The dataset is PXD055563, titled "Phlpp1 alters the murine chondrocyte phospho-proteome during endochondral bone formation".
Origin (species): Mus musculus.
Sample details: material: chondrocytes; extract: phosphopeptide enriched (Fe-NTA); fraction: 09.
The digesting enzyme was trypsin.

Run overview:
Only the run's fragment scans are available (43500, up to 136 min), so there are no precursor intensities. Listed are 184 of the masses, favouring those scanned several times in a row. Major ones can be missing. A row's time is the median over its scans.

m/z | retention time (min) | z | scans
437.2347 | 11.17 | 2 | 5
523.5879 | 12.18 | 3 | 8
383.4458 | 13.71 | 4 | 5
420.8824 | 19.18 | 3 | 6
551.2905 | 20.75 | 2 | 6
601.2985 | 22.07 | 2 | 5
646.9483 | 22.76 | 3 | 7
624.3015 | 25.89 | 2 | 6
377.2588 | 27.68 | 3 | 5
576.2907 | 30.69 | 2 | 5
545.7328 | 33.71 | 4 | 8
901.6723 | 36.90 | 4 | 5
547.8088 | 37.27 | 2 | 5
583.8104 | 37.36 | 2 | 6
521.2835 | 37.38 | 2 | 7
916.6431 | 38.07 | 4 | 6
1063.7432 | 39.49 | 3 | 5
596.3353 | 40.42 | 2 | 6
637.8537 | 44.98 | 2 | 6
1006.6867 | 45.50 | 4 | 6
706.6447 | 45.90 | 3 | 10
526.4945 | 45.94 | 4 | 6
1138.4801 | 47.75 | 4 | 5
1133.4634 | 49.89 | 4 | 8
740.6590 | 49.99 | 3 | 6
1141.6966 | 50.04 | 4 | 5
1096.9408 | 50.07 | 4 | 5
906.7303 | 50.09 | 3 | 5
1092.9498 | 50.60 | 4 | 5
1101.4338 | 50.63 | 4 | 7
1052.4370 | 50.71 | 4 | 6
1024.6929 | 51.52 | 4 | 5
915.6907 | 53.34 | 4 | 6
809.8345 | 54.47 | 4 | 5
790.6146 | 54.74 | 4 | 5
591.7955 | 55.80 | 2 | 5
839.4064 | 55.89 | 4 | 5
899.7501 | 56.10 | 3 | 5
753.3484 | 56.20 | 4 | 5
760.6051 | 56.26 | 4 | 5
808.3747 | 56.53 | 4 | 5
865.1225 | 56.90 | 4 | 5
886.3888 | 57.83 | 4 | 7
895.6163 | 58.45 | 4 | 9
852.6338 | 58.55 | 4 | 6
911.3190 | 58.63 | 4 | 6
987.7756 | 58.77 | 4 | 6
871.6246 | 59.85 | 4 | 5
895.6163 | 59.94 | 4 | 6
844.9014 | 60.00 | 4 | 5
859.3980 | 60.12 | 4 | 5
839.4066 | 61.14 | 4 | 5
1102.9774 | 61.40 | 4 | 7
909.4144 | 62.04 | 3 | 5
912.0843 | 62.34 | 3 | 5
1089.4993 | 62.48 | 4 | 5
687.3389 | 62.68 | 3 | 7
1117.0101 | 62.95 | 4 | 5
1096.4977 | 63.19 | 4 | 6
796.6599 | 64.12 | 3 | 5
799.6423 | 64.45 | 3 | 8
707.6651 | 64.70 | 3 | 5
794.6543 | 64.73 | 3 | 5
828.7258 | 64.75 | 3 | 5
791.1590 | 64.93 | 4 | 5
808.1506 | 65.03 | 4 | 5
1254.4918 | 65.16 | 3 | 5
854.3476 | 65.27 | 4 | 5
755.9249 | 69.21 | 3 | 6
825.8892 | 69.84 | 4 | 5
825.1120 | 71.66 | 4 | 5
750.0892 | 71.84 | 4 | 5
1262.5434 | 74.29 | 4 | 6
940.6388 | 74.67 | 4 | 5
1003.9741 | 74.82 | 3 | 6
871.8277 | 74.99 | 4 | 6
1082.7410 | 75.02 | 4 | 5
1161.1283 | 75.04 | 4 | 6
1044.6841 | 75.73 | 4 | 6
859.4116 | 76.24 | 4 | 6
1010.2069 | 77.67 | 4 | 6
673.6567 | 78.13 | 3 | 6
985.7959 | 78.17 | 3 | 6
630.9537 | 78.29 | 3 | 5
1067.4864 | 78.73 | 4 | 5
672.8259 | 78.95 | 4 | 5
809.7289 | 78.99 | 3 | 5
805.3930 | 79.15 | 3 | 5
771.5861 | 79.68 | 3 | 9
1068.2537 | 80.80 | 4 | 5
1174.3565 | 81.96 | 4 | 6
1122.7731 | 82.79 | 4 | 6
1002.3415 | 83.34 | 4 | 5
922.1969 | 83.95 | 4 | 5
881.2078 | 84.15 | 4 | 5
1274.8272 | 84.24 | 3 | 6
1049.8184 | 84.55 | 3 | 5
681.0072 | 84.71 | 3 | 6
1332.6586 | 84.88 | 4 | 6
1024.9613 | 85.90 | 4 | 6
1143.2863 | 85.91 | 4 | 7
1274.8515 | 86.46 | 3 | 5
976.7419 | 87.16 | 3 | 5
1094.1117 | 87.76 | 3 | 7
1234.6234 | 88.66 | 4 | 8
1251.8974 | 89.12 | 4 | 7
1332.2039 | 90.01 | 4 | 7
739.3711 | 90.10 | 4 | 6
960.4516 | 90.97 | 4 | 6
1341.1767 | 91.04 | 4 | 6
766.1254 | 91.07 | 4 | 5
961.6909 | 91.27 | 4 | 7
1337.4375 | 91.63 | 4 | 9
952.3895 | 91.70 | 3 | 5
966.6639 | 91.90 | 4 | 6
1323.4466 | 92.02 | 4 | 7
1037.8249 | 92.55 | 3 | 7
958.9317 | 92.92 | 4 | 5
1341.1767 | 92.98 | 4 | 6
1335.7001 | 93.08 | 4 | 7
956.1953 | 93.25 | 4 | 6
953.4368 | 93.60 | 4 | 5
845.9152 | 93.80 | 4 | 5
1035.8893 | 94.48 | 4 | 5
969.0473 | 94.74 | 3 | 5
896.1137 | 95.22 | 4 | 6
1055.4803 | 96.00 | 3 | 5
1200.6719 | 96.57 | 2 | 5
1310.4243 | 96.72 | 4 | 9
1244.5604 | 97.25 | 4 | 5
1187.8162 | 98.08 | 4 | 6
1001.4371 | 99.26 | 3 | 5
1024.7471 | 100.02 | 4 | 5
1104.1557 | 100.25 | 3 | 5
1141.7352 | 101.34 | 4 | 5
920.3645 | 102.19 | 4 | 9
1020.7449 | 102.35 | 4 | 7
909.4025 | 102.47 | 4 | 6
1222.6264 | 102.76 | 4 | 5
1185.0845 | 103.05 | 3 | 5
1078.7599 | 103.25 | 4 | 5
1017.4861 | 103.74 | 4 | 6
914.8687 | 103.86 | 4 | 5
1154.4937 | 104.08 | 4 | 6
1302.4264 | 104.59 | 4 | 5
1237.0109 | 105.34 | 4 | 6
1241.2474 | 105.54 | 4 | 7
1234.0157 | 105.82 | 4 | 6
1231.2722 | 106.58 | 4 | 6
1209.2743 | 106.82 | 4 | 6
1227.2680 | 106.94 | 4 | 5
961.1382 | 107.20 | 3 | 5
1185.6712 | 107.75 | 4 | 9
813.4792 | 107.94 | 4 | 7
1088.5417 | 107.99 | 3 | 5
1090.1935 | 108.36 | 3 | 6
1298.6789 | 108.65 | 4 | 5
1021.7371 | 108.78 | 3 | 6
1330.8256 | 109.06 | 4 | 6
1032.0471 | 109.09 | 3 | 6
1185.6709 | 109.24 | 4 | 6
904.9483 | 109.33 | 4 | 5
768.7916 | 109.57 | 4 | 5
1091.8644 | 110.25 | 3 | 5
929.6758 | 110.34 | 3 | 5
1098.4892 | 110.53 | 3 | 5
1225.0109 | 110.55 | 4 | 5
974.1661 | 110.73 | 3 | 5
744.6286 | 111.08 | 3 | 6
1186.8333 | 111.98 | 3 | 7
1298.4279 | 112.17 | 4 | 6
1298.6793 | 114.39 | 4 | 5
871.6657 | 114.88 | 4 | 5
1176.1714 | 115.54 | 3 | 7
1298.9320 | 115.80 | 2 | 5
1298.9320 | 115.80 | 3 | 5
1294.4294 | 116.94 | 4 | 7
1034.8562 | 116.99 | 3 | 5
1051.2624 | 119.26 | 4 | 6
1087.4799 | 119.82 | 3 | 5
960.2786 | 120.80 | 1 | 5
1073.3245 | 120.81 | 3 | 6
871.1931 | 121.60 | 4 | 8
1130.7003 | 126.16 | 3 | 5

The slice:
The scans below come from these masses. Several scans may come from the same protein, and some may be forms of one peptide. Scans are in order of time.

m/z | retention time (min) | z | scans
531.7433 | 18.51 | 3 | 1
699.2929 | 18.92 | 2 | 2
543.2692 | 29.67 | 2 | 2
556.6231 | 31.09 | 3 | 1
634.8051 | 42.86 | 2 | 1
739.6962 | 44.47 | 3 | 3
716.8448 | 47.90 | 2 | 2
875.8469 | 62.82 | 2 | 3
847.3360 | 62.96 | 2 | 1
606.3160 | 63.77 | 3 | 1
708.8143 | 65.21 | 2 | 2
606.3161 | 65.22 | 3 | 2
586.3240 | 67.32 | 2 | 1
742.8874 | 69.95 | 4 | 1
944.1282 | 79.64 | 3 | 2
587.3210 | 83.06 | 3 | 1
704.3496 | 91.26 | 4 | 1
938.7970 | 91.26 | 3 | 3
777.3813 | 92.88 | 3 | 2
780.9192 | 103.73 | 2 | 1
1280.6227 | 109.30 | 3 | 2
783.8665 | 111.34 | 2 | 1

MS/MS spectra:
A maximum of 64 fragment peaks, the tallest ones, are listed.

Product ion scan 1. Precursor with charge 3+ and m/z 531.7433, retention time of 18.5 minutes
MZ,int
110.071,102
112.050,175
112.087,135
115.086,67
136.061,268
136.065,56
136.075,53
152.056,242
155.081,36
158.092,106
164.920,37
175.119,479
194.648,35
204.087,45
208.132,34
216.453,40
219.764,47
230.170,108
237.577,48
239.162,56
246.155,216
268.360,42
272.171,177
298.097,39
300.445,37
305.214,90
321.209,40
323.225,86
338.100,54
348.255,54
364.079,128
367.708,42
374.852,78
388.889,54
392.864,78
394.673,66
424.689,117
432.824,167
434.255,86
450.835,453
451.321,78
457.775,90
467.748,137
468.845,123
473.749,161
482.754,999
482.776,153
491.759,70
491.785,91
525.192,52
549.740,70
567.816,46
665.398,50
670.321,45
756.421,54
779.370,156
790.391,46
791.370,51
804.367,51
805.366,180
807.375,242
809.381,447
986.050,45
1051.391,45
First choice: unassigned

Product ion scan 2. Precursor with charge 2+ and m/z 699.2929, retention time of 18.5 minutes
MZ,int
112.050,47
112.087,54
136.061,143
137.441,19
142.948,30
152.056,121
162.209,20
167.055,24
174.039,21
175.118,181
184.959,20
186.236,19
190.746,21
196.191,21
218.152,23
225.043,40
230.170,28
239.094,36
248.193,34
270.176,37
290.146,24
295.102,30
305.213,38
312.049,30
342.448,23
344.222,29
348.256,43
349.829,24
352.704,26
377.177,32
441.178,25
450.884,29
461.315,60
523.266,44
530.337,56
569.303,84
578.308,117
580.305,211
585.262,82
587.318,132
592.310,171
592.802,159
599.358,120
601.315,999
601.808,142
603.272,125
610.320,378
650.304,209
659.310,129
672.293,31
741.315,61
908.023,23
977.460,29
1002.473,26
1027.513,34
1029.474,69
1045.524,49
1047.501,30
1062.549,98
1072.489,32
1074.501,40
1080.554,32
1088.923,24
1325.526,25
First choice: (+304.21)-RS(+79.97)S(+79.97)PESDR [0.99]
Source protein: Zinc finger CCCH domain-containing protein 13 (Zc3h13, E9Q784)
Annotation: Imm-R-NH3 = 112.087, y1 = 175.118, y2 = 290.146, intact tag = 305.213, y3 = 377.177, b1 = 461.315, b2-H3PO4 = 530.337, y5-H2O = 585.262, y5 = 603.272, precursor-H3PO4++ = 650.304, y6-H3PO4 = 672.293

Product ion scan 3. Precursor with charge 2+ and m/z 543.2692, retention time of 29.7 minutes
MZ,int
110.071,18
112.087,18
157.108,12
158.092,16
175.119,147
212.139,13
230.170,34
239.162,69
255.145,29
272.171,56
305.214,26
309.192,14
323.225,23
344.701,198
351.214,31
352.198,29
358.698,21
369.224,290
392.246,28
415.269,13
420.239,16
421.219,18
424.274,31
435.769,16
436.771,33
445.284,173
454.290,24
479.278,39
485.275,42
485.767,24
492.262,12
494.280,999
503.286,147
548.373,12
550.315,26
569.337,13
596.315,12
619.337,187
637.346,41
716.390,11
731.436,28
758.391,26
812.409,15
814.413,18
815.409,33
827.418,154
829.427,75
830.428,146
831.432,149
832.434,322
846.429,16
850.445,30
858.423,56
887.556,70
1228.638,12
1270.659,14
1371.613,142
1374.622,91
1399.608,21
First choice: (+304.21)-SSAS(+79.97)PPR [0.99]
Source protein: Negative elongation factor E (Nelfe, P19426)
Annotation: Imm-R-NH3 = 112.087, y1-H2O = 157.108, y1-NH3 = 158.092, y1 = 175.119, y2-NH3 = 255.145, y2 = 272.171, intact tag = 305.214, y3-H2O = 351.214, y3-NH3 = 352.198, y3 = 369.224, b1 = 392.246, b2 = 479.278, precursor-H3PO4++ = 494.280, b3 = 550.315, y6-H3PO4 = 596.315, b4-H3PO4 = 619.337, b5-H3PO4 = 716.390

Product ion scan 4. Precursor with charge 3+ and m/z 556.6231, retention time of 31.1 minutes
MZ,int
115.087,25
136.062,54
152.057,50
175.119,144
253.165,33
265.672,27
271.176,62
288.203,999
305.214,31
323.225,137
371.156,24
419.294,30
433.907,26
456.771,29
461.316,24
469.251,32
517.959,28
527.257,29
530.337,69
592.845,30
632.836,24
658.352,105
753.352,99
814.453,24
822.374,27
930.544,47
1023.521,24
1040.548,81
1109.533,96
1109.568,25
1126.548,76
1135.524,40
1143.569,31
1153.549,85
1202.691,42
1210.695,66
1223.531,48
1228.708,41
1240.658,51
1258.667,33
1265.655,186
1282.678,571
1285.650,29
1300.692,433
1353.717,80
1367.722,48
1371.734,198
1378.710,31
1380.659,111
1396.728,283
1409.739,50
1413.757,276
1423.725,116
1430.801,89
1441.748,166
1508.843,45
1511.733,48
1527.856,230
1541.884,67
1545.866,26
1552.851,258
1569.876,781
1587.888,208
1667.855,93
First choice: (+304.21)-RS(+79.97)PERPTGDLR [0.99]
Source protein: Zinc finger CCCH domain-containing protein 13 (Zc3h13, E9Q784)
Annotation: y1 = 175.119, b2-H3PO4++ = 265.672, y2-NH3 = 271.176, y2 = 288.203, intact tag = 305.214, PTGD internal = 371.156, b5-H3PO4++ = 456.771, b1 = 461.316, b2-H3PO4 = 530.337, y6 = 658.352, y7 = 814.453, y9-NH3 = 1023.521, y9 = 1040.548, y10-H3PO4 = 1109.568, b9-H3PO4 = 1282.678, b9 = 1380.659, precursor = 1667.855

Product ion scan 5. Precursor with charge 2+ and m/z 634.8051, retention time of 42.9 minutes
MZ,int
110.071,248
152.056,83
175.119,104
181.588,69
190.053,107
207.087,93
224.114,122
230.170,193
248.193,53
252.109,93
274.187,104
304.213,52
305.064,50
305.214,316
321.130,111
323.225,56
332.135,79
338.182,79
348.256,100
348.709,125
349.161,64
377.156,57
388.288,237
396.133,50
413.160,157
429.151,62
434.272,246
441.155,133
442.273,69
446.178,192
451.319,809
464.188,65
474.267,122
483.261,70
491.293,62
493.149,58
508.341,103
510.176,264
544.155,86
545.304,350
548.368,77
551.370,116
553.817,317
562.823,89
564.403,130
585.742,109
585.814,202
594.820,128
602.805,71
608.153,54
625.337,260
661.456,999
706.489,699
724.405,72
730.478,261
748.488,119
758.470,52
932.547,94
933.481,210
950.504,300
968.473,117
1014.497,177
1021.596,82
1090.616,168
First choice: (+42.01)-M(+15.99)NHS(+79.97)PLK(+304.21) [0.99]
Source protein: Plakophilin-1 (Pkp1, P97350)
Annotation: Imm-H = 110.071, b1 = 190.053, intact tag = 305.214, b3-CH4SO = 377.156, a3 = 413.160, y5-H3PO4++ = 434.272, b3 = 441.155, y1 = 451.319, y5++ = 483.261, y6-H3PO4++ = 491.293, b4-H3PO4 = 510.176, b4-CH4SO = 544.155, y2 = 564.403, precursor-H3PO4++ = 585.814, precursor-CH4SO++ = 602.805, b4 = 608.153, y3 = 661.456, y4-H3PO4 = 730.478

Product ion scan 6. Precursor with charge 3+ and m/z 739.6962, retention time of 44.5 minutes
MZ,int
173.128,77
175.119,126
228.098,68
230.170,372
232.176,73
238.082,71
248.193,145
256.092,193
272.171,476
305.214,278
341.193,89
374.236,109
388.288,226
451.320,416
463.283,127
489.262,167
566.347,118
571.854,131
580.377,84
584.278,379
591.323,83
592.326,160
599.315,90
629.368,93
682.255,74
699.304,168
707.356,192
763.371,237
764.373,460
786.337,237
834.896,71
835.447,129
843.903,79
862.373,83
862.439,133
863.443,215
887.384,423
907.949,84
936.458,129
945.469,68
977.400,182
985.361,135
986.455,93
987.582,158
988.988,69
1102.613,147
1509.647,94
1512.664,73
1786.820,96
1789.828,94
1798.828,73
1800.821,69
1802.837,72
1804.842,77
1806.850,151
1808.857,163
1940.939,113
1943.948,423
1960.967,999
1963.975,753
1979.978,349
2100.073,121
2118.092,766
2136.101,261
First choice: (+304.21)-S(+79.97)DEEDDSGK(+304.21)DK(+304.21) [0.90]
Source protein: Heat shock protein HSP 90-beta (Hsp90ab1, P11499)
Annotation: intact tag = 305.214, y1 = 451.320, b2-H3PO4 = 489.262, y2 = 566.347, y5++ = 571.854, y6++ = 629.368, b10-H3PO4++ = 834.896, b5-H3PO4 = 862.373, b6-H3PO4 = 977.400

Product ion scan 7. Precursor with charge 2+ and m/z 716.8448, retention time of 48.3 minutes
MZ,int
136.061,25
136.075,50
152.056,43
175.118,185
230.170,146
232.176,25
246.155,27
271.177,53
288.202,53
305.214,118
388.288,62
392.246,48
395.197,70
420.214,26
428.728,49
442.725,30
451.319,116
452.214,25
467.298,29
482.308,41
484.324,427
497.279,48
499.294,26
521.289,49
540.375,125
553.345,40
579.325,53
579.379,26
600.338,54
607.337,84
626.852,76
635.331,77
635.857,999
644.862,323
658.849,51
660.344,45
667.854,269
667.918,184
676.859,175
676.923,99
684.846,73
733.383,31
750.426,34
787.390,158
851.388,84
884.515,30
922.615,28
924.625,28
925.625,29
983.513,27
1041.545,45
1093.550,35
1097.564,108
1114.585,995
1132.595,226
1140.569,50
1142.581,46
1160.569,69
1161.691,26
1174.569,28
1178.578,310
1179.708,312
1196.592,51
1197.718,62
First choice: (+304.21)-SENM(+15.99)S(+79.97)PVLR [0.99]
Source protein: FAS-associated death domain protein (Fadd, Q61160)
Annotation: y1 = 175.118, y2-NH3 = 271.177, y2 = 288.202, intact tag = 305.214, b1 = 392.246, y4-NH3 = 467.298, y4 = 484.324, b2 = 521.289, y5-H3PO4 = 553.345, a3 = 607.337, b3 = 635.331, precursor-H3PO4++ = 667.854, precursor-CH4SO++ = 684.846, b5-H3PO4 = 851.388

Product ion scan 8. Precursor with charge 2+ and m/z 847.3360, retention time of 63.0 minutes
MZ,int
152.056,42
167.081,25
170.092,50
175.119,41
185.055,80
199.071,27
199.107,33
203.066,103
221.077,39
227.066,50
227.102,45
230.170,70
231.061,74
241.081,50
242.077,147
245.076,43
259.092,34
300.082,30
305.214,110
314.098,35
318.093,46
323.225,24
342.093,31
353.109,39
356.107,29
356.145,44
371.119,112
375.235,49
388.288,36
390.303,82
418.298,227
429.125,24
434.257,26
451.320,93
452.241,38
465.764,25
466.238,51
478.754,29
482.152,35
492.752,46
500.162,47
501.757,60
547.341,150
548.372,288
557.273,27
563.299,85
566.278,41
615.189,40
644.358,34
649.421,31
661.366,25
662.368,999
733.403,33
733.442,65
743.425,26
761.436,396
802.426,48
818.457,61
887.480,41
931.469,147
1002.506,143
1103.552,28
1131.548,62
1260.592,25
First choice: (+304.21)-IEDVGS(+79.97)DEEDDS [0.99]
Source protein: Heat shock protein HSP 90-beta (Hsp90ab1, P11499)
Annotation: y2-H2O = 203.066, y2 = 221.077, ED-H2O internal = 227.066, DD internal = 231.061, EE-H2O internal = 241.081, ED internal = 245.076, EE internal = 259.092, intact tag = 305.214, y3-H2O = 318.093, a1 = 390.303, b1 = 418.298, b2 = 547.341, b3-H2O = 644.358, b3 = 662.368, a4 = 733.442, b4-H2O = 743.425, b4 = 761.436, b5 = 818.457, b6-H3PO4 = 887.480, b7-H3PO4 = 1002.506, b8-H3PO4 = 1131.548, b9-H3PO4 = 1260.592

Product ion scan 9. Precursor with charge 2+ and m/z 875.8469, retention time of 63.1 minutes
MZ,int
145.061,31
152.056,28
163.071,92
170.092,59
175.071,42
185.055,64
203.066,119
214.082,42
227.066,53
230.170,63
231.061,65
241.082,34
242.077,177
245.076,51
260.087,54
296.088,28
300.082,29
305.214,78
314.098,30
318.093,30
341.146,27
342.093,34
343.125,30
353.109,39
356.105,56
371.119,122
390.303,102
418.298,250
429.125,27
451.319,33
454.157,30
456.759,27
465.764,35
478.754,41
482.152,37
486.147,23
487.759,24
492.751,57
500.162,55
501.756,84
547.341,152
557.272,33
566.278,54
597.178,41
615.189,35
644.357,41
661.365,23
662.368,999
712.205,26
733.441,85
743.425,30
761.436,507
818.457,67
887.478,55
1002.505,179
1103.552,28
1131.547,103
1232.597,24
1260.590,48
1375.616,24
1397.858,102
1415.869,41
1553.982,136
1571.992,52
Relative to scan 8, this peptide measures about 57.02 Da heavier. Shared peaks include scan 8's b1, b2, b3, b4 and b5.
First choice: (+304.21)-IEDVGS(+79.97)DEEDDSG [0.99]
Source protein: Heat shock protein HSP 90-beta (Hsp90ab1, P11499)
Annotation: y2-H2O = 145.061, y2 = 163.071, DS-CO internal = 175.071, DS-H2O internal = 185.055, DS internal = 203.066, ED-H2O internal = 227.066, DD internal = 231.061, ED internal = 245.076, y3-H2O = 260.087, DDS-H2O internal = 300.082, intact tag = 305.214, DDS internal = 318.093, a1 = 390.303, b1 = 418.298, b2 = 547.341, b3-H2O = 644.357, b3 = 662.368, a4 = 733.441, b4-H2O = 743.425, b4 = 761.436, b5 = 818.457, b6-H3PO4 = 887.478, b7-H3PO4 = 1002.505, b8-H3PO4 = 1131.547, b9-H3PO4 = 1260.590, b10-H3PO4 = 1375.616

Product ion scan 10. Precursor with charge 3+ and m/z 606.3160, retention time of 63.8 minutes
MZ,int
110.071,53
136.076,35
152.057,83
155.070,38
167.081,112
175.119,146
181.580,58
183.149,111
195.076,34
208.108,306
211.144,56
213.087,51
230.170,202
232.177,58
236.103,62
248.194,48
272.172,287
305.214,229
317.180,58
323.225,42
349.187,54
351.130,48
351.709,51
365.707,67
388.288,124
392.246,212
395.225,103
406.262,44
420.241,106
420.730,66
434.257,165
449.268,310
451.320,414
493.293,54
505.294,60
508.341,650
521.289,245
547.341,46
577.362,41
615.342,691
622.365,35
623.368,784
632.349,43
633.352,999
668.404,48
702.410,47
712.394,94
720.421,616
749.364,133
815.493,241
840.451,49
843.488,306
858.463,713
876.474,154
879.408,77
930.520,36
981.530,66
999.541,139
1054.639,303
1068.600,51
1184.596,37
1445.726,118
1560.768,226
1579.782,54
First choice: (+304.21)-SGPSPLSS(+79.97)PN(+0.98)GK(+304.21) [0.90]
Source protein: Ankyrin repeat domain-containing protein 17 (Ankrd17, Q99NH0)
Annotation: PL-CO internal = 183.149, PL internal = 211.144, PN(+0.98) internal = 213.087, intact tag = 305.214, b1 = 392.246, y5-H3PO4++ = 395.225, b2 = 449.268, y1 = 451.320, y2 = 508.341, b4-H2O = 615.342, y3 = 623.368, b4 = 633.352, y4-H2O = 702.410, b5-H2O = 712.394, y4 = 720.421, a6 = 815.493, b6 = 843.488, y6-H3PO4 = 876.474, b7 = 930.520, b8-H3PO4 = 999.541, y8 = 1184.596

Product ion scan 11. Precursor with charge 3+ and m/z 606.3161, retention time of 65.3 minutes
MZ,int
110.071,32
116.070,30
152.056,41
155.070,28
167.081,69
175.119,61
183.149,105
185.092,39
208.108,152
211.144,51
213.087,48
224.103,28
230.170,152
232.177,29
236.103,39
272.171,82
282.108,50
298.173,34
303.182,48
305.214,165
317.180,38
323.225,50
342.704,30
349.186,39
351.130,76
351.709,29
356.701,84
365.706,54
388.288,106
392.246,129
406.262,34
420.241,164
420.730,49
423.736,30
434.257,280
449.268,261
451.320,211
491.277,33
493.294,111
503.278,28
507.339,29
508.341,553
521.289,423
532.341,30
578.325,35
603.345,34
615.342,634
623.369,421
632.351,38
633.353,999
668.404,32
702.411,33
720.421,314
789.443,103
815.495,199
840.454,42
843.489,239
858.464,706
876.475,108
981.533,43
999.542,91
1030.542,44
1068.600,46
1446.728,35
The same precursor as scan 10, but 2 min later. Recurring here: that scan's b1, b2, b4, b6, y1, y2, y3 and y4.
First choice: (+304.21)-SGPSPLSS(+79.97)PN(+0.98)GK(+304.21) [0.80]
Source protein: Ankyrin repeat domain-containing protein 17 (Ankrd17, Q99NH0), if the peptide is right
Annotation: PS-H2O internal = 167.081, PL-CO internal = 183.149, PS internal = 185.092, PL internal = 211.144, PN(+0.98) internal = 213.087, intact tag = 305.214, b1 = 392.246, b2 = 449.268, y1 = 451.320, y2 = 508.341, b4-H2O = 615.342, y3 = 623.369, b4 = 633.353, y4-H2O = 702.411, y4 = 720.421, y5-H3PO4 = 789.443, a6 = 815.495, b6 = 843.489, y6-H3PO4 = 876.475, b8-H3PO4 = 999.542

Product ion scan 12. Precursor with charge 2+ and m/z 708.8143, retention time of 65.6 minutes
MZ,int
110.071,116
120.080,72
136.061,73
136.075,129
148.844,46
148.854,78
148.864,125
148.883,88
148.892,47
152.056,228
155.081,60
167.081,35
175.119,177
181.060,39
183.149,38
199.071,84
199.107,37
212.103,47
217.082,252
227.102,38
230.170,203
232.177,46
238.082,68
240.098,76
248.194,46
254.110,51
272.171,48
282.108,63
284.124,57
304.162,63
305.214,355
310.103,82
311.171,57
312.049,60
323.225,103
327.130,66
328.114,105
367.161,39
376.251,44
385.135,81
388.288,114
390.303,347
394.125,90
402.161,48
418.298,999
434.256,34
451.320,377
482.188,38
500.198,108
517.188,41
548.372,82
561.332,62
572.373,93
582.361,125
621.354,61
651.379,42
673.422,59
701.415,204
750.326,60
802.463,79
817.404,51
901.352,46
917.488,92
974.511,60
First choice: (+304.21)-LPGETDGQS(+79.97)E [0.99]
Source protein: Lysophospholipase-like protein 1 (Lyplal1, Q3UFF7)
Annotation: y2-H3PO4 = 217.082, PGE internal = 284.124, intact tag = 305.214, a1 = 390.303, y4-H3PO4 = 402.161, b1 = 418.298, PGETD internal = 500.198, y5-H3PO4 = 517.188, b3 = 572.373, a4 = 673.422, b4 = 701.415, b5 = 802.463, y9-H3PO4 = 901.352, b6 = 917.488, b7 = 974.511

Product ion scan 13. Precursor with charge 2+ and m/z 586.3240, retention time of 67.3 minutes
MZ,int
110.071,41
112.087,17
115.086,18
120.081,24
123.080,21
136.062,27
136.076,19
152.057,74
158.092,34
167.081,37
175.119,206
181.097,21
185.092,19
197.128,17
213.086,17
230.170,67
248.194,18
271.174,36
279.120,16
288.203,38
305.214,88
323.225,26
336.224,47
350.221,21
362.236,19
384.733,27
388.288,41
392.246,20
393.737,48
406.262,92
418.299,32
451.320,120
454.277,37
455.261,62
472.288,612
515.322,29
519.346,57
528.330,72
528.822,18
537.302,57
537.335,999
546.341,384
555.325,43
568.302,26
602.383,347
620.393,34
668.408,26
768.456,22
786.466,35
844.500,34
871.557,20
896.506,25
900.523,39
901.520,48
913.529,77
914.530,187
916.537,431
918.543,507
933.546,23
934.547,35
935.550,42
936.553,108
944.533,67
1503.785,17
First choice: (+304.21)-TLT(+79.97)PSLR [0.99]
Source protein: Zinc finger CCCH domain-containing protein 13 (Zc3h13, E9Q784)
Annotation: Imm-R-NH3 = 112.087, y1-NH3 = 158.092, PS-H2O internal = 167.081, y1 = 175.119, PS internal = 185.092, y2-NH3 = 271.174, y2 = 288.203, intact tag = 305.214, b1 = 406.262, y4-H2O = 454.277, y4-NH3 = 455.261, y4 = 472.288, b2 = 519.346, precursor-H3PO4++ = 537.335, y5-H3PO4 = 555.325, b3-H3PO4 = 602.383, y6-H3PO4 = 668.408, b5-H3PO4 = 786.466

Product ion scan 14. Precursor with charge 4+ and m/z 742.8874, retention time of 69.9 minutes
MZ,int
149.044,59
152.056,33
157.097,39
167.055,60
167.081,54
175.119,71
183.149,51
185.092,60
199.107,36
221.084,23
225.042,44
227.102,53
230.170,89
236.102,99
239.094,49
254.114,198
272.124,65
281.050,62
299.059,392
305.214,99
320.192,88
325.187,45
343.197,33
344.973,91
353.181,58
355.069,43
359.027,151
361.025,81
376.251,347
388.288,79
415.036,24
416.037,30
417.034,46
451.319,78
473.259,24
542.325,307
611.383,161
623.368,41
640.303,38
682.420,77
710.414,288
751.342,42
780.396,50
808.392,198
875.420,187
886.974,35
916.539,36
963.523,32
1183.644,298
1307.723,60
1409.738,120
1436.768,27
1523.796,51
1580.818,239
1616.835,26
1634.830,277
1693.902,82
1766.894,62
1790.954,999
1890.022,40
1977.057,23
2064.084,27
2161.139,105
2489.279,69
First choice: (+304.21)-APS(+79.97)PAPSSVPLGSEK(+304.21)PSSVSQDR [0.99]
Source protein: Ankyrin repeat domain-containing protein 17 (Ankrd17, Q99NH0)
Annotation: PS-CO internal = 157.097, PS-H2O internal = 167.081, y1 = 175.119, PS internal = 185.092, PSS-H2O internal = 254.114, PSS internal = 272.124, intact tag = 305.214, PAPS internal = 353.181, b1 = 376.251, b3-H3PO4 = 542.325, b3 = 640.303, b5-H3PO4 = 710.414, a5 = 780.396, b5 = 808.392, y8 = 875.420, y14-H2O++ = 886.974, PLGSEK(+304.21) internal = 916.539, y9 = 1307.723, y10 = 1436.768, y11 = 1523.796, y12 = 1580.818, y13 = 1693.902, y14 = 1790.954, y15 = 1890.022, y16 = 1977.057, y17 = 2064.084, y18 = 2161.139

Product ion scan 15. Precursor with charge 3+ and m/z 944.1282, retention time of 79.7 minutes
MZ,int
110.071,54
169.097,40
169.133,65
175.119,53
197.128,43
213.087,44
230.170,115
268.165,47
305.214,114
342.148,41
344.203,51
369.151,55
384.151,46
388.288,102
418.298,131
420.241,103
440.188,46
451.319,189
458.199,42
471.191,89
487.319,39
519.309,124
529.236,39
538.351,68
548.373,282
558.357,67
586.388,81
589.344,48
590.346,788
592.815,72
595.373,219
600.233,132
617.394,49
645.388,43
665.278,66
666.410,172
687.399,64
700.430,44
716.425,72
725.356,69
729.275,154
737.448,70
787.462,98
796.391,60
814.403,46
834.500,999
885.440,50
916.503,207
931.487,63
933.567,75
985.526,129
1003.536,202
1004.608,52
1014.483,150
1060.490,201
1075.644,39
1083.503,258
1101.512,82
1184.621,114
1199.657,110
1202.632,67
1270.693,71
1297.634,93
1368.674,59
First choice: (+304.21)-DVAPPM(+15.99)EEEIVPGNDTTS(+79.97)PK(+304.21) [0.80]; else (+304.21)-DVAPPM(+15.99)EEEIVPGNDTT(+79.97)SPK(+304.21) [0.05]
Positional isomers that this scan does not fully resolve.
Source protein: Microtubule-associated protein 4 (Map4, P27546)
Annotation, assuming the first: VAP internal = 268.165, intact tag = 305.214, PPM(+15.99) internal = 342.148, PGND internal = 384.151, b1 = 420.241, y1 = 451.319, PPM(+15.99)E internal = 471.191, b2 = 519.309, y2 = 548.373, b3 = 590.346, PPM(+15.99)EE internal = 600.233, y3-H3PO4 = 617.394, b4 = 687.399, PPM(+15.99)EEE internal = 729.275, b6 = 931.487, y6-H2O = 1014.483, y9-H3PO4 = 1202.632

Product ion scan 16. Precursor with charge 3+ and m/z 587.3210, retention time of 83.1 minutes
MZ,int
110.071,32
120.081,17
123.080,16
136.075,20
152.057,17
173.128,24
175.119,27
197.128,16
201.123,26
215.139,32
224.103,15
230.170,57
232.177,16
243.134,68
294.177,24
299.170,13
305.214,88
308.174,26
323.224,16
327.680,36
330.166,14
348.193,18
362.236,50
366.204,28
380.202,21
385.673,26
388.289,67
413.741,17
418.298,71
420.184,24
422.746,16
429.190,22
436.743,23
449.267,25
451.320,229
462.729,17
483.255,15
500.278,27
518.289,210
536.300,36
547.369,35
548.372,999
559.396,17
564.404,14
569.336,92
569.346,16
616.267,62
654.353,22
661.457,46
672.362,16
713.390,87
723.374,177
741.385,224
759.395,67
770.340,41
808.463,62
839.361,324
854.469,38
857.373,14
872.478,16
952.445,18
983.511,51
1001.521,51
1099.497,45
First choice: (+304.21)-GSS(+79.97)PGSLEIPK(+304.21) [0.98]
Source protein: Ral GTPase-activating protein subunit alpha-1 (Ralgapa1, Q6GYP7)
Annotation: SL-CO internal = 173.128, SL internal = 201.123, LE-CO internal = 215.139, LE internal = 243.134, intact tag = 305.214, SLE internal = 330.166, b1 = 362.236, b2 = 449.267, y1 = 451.320, b3-H3PO4 = 518.289, y2 = 548.372, b3 = 616.267, y3 = 661.457, b5-H3PO4 = 672.362, b6-H3PO4 = 759.395, b5 = 770.340, b6-H2O = 839.361, b6 = 857.373, b7-H3PO4 = 872.478, b7-H2O = 952.445, b8-H3PO4 = 1001.521, b8 = 1099.497

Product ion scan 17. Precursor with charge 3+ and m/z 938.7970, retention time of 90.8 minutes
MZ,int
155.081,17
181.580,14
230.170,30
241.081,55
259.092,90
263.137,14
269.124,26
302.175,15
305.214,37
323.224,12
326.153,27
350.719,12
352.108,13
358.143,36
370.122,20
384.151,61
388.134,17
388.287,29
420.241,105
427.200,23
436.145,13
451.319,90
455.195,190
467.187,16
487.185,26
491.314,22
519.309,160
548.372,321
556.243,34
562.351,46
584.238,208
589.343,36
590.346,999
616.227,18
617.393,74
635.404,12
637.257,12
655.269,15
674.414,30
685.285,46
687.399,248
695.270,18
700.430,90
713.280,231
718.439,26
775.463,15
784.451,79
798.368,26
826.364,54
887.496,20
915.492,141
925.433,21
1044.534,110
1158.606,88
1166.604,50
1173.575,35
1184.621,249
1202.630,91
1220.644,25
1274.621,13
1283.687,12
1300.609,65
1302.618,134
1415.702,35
First choice: (+304.21)-DVAPPMEEEIVPGNDTTS(+79.97)PK(+304.21) [0.40]; else (+304.21)-DVAPPMEEEIVPGNDTT(+79.97)SPK(+304.21) [0.35]; else (+304.21)-DVAPPMEEEIVPGNDT(+79.97)TSPK(+304.21) [0.20]
Positional isomers that this scan does not fully resolve.
Source protein: Microtubule-associated protein 4 (Map4, P27546)
Annotation, assuming the first: PG internal = 155.081, EE-H2O internal = 241.081, EE internal = 259.092, PGN internal = 269.124, intact tag = 305.214, PPM internal = 326.153, PME internal = 358.143, EEE-H2O internal = 370.122, PGND internal = 384.151, EEE internal = 388.134, b1 = 420.241, y1 = 451.319, PPME internal = 455.195, PMEE internal = 487.185, a2 = 491.314, b2 = 519.309, y2 = 548.372, a3 = 562.351, PPMEE internal = 584.238, b3 = 590.346, PMEEE internal = 616.227, y3-H3PO4 = 617.393, b4 = 687.399, PPMEEE internal = 713.280, y4-H3PO4 = 718.439, b5 = 784.451, a6 = 887.496, b6 = 915.492, b7 = 1044.534, b8 = 1173.575, y9-H3PO4 = 1202.630, a9 = 1274.621, y9 = 1300.609, b9 = 1302.618, b10 = 1415.702

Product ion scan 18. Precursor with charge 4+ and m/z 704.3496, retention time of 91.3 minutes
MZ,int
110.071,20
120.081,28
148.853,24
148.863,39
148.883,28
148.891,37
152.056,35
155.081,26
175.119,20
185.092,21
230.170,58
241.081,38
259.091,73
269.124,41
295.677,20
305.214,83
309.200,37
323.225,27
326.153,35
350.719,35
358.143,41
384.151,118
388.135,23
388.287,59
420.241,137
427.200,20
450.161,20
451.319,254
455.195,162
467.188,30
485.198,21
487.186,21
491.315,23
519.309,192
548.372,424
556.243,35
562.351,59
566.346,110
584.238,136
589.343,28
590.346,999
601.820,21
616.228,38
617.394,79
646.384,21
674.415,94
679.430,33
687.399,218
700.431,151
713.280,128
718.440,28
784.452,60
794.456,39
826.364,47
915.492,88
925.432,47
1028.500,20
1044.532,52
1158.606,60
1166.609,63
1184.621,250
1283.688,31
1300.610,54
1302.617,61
First choice: (+304.21)-DVAPPMEEEIVPGNDTTS(+79.97)PK(+304.21) [0.98]
Source protein: Microtubule-associated protein 4 (Map4, P27546)
Annotation: PG internal = 155.081, EE-H2O internal = 241.081, EE internal = 259.091, PGN internal = 269.124, intact tag = 305.214, y3-H3PO4++ = 309.200, PPM internal = 326.153, PME internal = 358.143, PGND internal = 384.151, EEE internal = 388.135, b1 = 420.241, y1 = 451.319, PPME internal = 455.195, PGNDT internal = 485.198, PMEE internal = 487.186, a2 = 491.315, b2 = 519.309, y2 = 548.372, a3 = 562.351, PPMEE internal = 584.238, b3 = 590.346, y9-H3PO4++ = 601.820, PMEEE internal = 616.228, y3-H3PO4 = 617.394, b4 = 687.399, PPMEEE internal = 713.280, y4-H3PO4 = 718.440, b5 = 784.452, b6 = 915.492, b7 = 1044.532, y9 = 1300.610, b9 = 1302.617

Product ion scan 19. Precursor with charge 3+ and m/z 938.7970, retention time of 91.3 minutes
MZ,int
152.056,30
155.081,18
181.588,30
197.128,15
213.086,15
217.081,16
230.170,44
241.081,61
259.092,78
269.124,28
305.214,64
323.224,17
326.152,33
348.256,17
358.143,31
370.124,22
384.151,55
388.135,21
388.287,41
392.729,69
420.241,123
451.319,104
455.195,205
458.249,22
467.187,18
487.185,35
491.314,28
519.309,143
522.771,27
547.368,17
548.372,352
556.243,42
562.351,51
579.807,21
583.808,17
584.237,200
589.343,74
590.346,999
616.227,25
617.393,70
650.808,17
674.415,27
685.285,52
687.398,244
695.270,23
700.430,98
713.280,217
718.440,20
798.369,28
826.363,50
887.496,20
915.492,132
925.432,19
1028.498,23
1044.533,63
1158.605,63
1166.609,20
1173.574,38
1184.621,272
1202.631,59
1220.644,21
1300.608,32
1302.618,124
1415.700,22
The same neutral mass as scan 18, at another charge and at about the same time. Shared peaks include that scan's b3, b4, b6, b7, b9, y1, y2 and y9.
First choice: (+304.21)-DVAPPMEEEIVPGNDTTS(+79.97)PK(+304.21) [0.95]
Source protein: Microtubule-associated protein 4 (Map4, P27546)
Annotation: PG internal = 155.081, VP internal = 197.128, DT internal = 217.081, EE-H2O internal = 241.081, EE internal = 259.092, PGN internal = 269.124, intact tag = 305.214, PPM internal = 326.152, PME internal = 358.143, EEE-H2O internal = 370.124, PGND internal = 384.151, EEE internal = 388.135, b1 = 420.241, y1 = 451.319, PPME internal = 455.195, PMEE internal = 487.185, a2 = 491.314, b2 = 519.309, y2 = 548.372, a3 = 562.351, PPMEE internal = 584.237, b3 = 590.346, PMEEE internal = 616.227, y3-H3PO4 = 617.393, y9++ = 650.808, b4 = 687.398, PPMEEE internal = 713.280, y4-H3PO4 = 718.440, a6 = 887.496, b6 = 915.492, b7 = 1044.533, b8 = 1173.574, y9-H3PO4 = 1202.631, y9 = 1300.608, b9 = 1302.618, b10 = 1415.700

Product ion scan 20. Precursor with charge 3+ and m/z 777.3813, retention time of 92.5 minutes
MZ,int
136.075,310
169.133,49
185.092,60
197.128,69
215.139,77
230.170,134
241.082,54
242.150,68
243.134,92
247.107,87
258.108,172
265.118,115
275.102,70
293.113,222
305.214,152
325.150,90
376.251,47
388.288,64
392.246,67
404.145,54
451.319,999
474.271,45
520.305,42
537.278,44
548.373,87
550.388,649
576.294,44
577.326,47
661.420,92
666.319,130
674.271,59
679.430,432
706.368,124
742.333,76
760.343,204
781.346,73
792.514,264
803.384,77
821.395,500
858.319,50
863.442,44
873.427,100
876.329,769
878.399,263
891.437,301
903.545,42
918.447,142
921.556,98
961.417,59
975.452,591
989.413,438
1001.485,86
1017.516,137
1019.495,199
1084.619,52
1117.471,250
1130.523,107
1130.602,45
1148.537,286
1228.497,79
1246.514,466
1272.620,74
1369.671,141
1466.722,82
First choice: (+304.21)-SS(+79.97)DSDLQEYELEVK(+304.21) [0.90]
Source protein: Fibronectin type III domain-containing protein 3B (Fndc3b, Q6NWW9)
Annotation: Imm-Y = 136.075, EL-CO internal = 215.139, LQ internal = 242.150, EL internal = 243.134, QE internal = 258.108, EY-CO internal = 265.118, EY-H2O internal = 275.102, EY internal = 293.113, intact tag = 305.214, b1 = 392.246, y1 = 451.319, y2 = 550.388, b3-H3PO4 = 576.294, y3-H2O = 661.420, b3 = 674.271, y3 = 679.430, y4 = 792.514, b5-H2O = 858.319, b5 = 876.329, b6-H3PO4 = 891.437, y5-H2O = 903.545, y5 = 921.556, a6 = 961.417, b6 = 989.413, b7-H3PO4 = 1019.495, y6 = 1084.619, b7 = 1117.471, b8-H3PO4 = 1148.537, b8-H2O = 1228.497, b8 = 1246.514

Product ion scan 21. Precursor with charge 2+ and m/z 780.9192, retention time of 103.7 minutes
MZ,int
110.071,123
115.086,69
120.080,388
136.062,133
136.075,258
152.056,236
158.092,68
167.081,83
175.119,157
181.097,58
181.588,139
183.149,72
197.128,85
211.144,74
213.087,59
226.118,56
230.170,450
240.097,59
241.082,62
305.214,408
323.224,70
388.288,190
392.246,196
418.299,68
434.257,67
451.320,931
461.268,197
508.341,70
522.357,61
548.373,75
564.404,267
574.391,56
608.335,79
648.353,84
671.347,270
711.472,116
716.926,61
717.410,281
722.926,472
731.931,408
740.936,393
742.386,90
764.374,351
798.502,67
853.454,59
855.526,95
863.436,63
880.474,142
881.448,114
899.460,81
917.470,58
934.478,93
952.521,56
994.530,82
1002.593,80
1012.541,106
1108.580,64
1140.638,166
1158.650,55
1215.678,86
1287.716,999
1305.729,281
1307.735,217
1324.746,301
First choice: (+304.21)-SS(+79.97)FGSFLK(+304.21) [0.98]
Source protein: Intraflagellar transport protein 140 homolog (Ift140, E9PY46)
Annotation: Imm-F = 120.080, intact tag = 305.214, b1 = 392.246, y1 = 451.320, b2-H3PO4 = 461.268, y2 = 564.404, b3-H3PO4 = 608.335, y3 = 711.472, precursor-H3PO4++ = 731.931, y4 = 798.502, y5 = 855.526, b6-H3PO4 = 899.460, y6 = 1002.593, b7-H3PO4 = 1012.541

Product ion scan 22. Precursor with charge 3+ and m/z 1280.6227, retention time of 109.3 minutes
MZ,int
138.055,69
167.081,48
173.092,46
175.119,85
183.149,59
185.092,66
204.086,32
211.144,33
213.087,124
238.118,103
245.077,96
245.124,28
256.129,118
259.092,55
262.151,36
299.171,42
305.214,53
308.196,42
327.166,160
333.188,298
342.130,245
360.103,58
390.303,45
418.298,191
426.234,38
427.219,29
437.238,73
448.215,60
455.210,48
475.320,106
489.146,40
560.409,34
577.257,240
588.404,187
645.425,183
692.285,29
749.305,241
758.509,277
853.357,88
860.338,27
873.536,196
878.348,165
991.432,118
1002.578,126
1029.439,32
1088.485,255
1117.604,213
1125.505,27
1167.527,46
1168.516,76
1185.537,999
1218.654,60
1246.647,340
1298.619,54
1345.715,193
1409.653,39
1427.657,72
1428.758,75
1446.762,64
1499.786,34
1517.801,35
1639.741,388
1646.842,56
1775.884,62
First choice: (+304.21)-LGLGIDEDEVTAEEPSAAVPDEIPPLEGDEDASR [0.99]
Source protein: Heat shock protein HSP 90-beta (Hsp90ab1, P11499)
Annotation: PS-H2O internal = 167.081, TA internal = 173.092, y1 = 175.119, IP-CO internal = 183.149, PS internal = 185.092, IP internal = 211.144, PD internal = 213.087, PSA-H2O internal = 238.118, DE internal = 245.077, y2-NH3 = 245.124, PSA internal = 256.129, EE internal = 259.092, y2 = 262.151, intact tag = 305.214, IPP internal = 308.196, PSAA internal = 327.166, y3 = 333.188, PDE internal = 342.130, DED internal = 360.103, a1 = 390.303, b1 = 418.298, PSAAV internal = 426.234, EIPP internal = 437.238, y4 = 448.215, PDEI internal = 455.210, b2 = 475.320, DEDE internal = 489.146, a3 = 560.409, y5 = 577.257, b3 = 588.404, b4 = 645.425, y6 = 692.285, y7 = 749.305, b5 = 758.509, y8-H2O = 860.338, b6 = 873.536, y8 = 878.348, y9 = 991.432, b7 = 1002.578, y10 = 1088.485, b8 = 1117.604, y11-H2O = 1167.527, y11-NH3 = 1168.516, y11 = 1185.537, a9 = 1218.654, b9 = 1246.647, y12 = 1298.619, b10 = 1345.715, y13-H2O = 1409.653, y13 = 1427.657, b11-H2O = 1428.758, b11 = 1446.762, b12-H2O = 1499.786, b12 = 1517.801, y15 = 1639.741, b13 = 1646.842, b14 = 1775.884

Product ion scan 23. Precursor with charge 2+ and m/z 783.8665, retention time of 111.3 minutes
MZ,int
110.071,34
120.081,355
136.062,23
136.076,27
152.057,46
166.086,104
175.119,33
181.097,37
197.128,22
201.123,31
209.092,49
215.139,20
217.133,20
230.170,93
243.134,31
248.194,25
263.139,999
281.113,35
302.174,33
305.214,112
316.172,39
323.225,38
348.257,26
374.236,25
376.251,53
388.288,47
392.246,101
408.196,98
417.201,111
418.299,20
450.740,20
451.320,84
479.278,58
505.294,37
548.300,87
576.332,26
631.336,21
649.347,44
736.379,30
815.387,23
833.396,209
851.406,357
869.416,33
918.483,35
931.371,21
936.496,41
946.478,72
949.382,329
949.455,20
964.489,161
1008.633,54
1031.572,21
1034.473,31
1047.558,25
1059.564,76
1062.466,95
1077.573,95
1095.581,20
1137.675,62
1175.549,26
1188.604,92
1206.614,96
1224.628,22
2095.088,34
First choice: (+304.21)-SSS(+79.97)TSDILEPF [0.80]; else (+304.21)-SSST(+79.97)SDILEPF [0.10]; else (+304.21)-SSSTS(+79.97)DILEPF [0.05]
Positional isomers that this scan does not fully resolve.
Source protein: Ral GTPase-activating protein subunit alpha-1 (Ralgapa1, Q6GYP7)
Annotation, assuming the first: Imm-F = 120.081, y1 = 166.086, LE-CO internal = 215.139, LE internal = 243.134, y2 = 263.139, intact tag = 305.214, b1 = 392.246, b2 = 479.278, b3-H3PO4 = 548.300, b4-H3PO4 = 649.347, b5-H3PO4 = 736.379, b6-H3PO4 = 851.406, b6-H2O = 931.371, b6 = 949.382, b7-H3PO4 = 964.489, a7 = 1034.473, b7 = 1062.466, b8-H3PO4 = 1077.573, b8 = 1175.549, b9-H3PO4 = 1206.614

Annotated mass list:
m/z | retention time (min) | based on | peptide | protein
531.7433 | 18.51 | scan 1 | unknown | -
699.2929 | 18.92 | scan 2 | (+304.21)-RS(+79.97)S(+79.97)PESDR | Zc3h13
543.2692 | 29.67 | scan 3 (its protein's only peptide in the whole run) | (+304.21)-SSAS(+79.97)PPR | Nelfe (rests on one peptide)
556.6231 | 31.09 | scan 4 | (+304.21)-RS(+79.97)PERPTGDLR | Zc3h13
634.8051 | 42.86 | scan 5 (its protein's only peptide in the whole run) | (+42.01)-M(+15.99)NHS(+79.97)PLK(+304.21) | Pkp1 (rests on one peptide)
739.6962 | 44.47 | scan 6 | (+304.21)-S(+79.97)DEEDDSGK(+304.21)DK(+304.21) | Hsp90ab1
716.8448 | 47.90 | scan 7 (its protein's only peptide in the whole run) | (+304.21)-SENM(+15.99)S(+79.97)PVLR | Fadd (rests on one peptide)
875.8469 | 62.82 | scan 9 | (+304.21)-IEDVGS(+79.97)DEEDDSG | Hsp90ab1
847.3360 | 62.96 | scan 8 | (+304.21)-IEDVGS(+79.97)DEEDDS | Hsp90ab1
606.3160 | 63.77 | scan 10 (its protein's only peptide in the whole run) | (+304.21)-SGPSPLSS(+79.97)PN(+0.98)GK(+304.21) | Ankrd17 (rests on one peptide)
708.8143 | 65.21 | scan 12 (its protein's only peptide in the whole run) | (+304.21)-LPGETDGQS(+79.97)E | Lyplal1 (rests on one peptide)
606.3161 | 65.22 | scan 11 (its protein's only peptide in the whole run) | (+304.21)-SGPSPLSS(+79.97)PN(+0.98)GK(+304.21) (uncertain) | Ankrd17, if the peptide is right (rests on one peptide)
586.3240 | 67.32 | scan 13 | (+304.21)-TLT(+79.97)PSLR | Zc3h13
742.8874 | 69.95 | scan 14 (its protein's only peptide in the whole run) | (+304.21)-APS(+79.97)PAPSSVPLGSEK(+304.21)PSSVSQDR | Ankrd17 (rests on one peptide)
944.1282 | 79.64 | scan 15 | (+304.21)-DVAPPM(+15.99)EEEIVPGNDTTS(+79.97)PK(+304.21) (site uncertain) | Map4
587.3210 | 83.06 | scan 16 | (+304.21)-GSS(+79.97)PGSLEIPK(+304.21) | Ralgapa1
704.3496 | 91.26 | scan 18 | (+304.21)-DVAPPMEEEIVPGNDTTS(+79.97)PK(+304.21) | Map4
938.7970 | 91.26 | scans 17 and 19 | (+304.21)-DVAPPMEEEIVPGNDTTS(+79.97)PK(+304.21) | Map4
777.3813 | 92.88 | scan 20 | (+304.21)-SS(+79.97)DSDLQEYELEVK(+304.21) | Fndc3b
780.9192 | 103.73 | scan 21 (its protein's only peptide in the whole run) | (+304.21)-SS(+79.97)FGSFLK(+304.21) | Ift140 (rests on one peptide)
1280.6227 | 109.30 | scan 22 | (+304.21)-LGLGIDEDEVTAEEPSAAVPDEIPPLEGDEDASR | Hsp90ab1
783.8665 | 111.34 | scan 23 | (+304.21)-SSS(+79.97)TSDILEPF (site uncertain) | Ralgapa1

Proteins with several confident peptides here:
- Scans 2, 4 and 13: 3 peptides of Zinc finger CCCH domain-containing protein 13 (Zc3h13, E9Q784). These scans cover residues 76-86, 361-367 and 1342-1349 of its 1729 residues.
- Scans 6, 8, 9 and 22: 4 peptides of Heat shock protein HSP 90-beta (Hsp90ab1, P11499). These scans cover residues 250-265 and 686-719 of its 724 residues.
- Scans 10 and 14: 2 peptides of Ankyrin repeat domain-containing protein 17 (Ankrd17, Q99NH0). These scans cover residues 1689-1700 and 2399-2421 of its 2603 residues. Scan 11 may belong here too.
- Scans 16 and 23: 2 peptides of Ral GTPase-activating protein subunit alpha-1 (Ralgapa1, Q6GYP7). These scans cover residues 794-804 and 858-868 of its 2035 residues.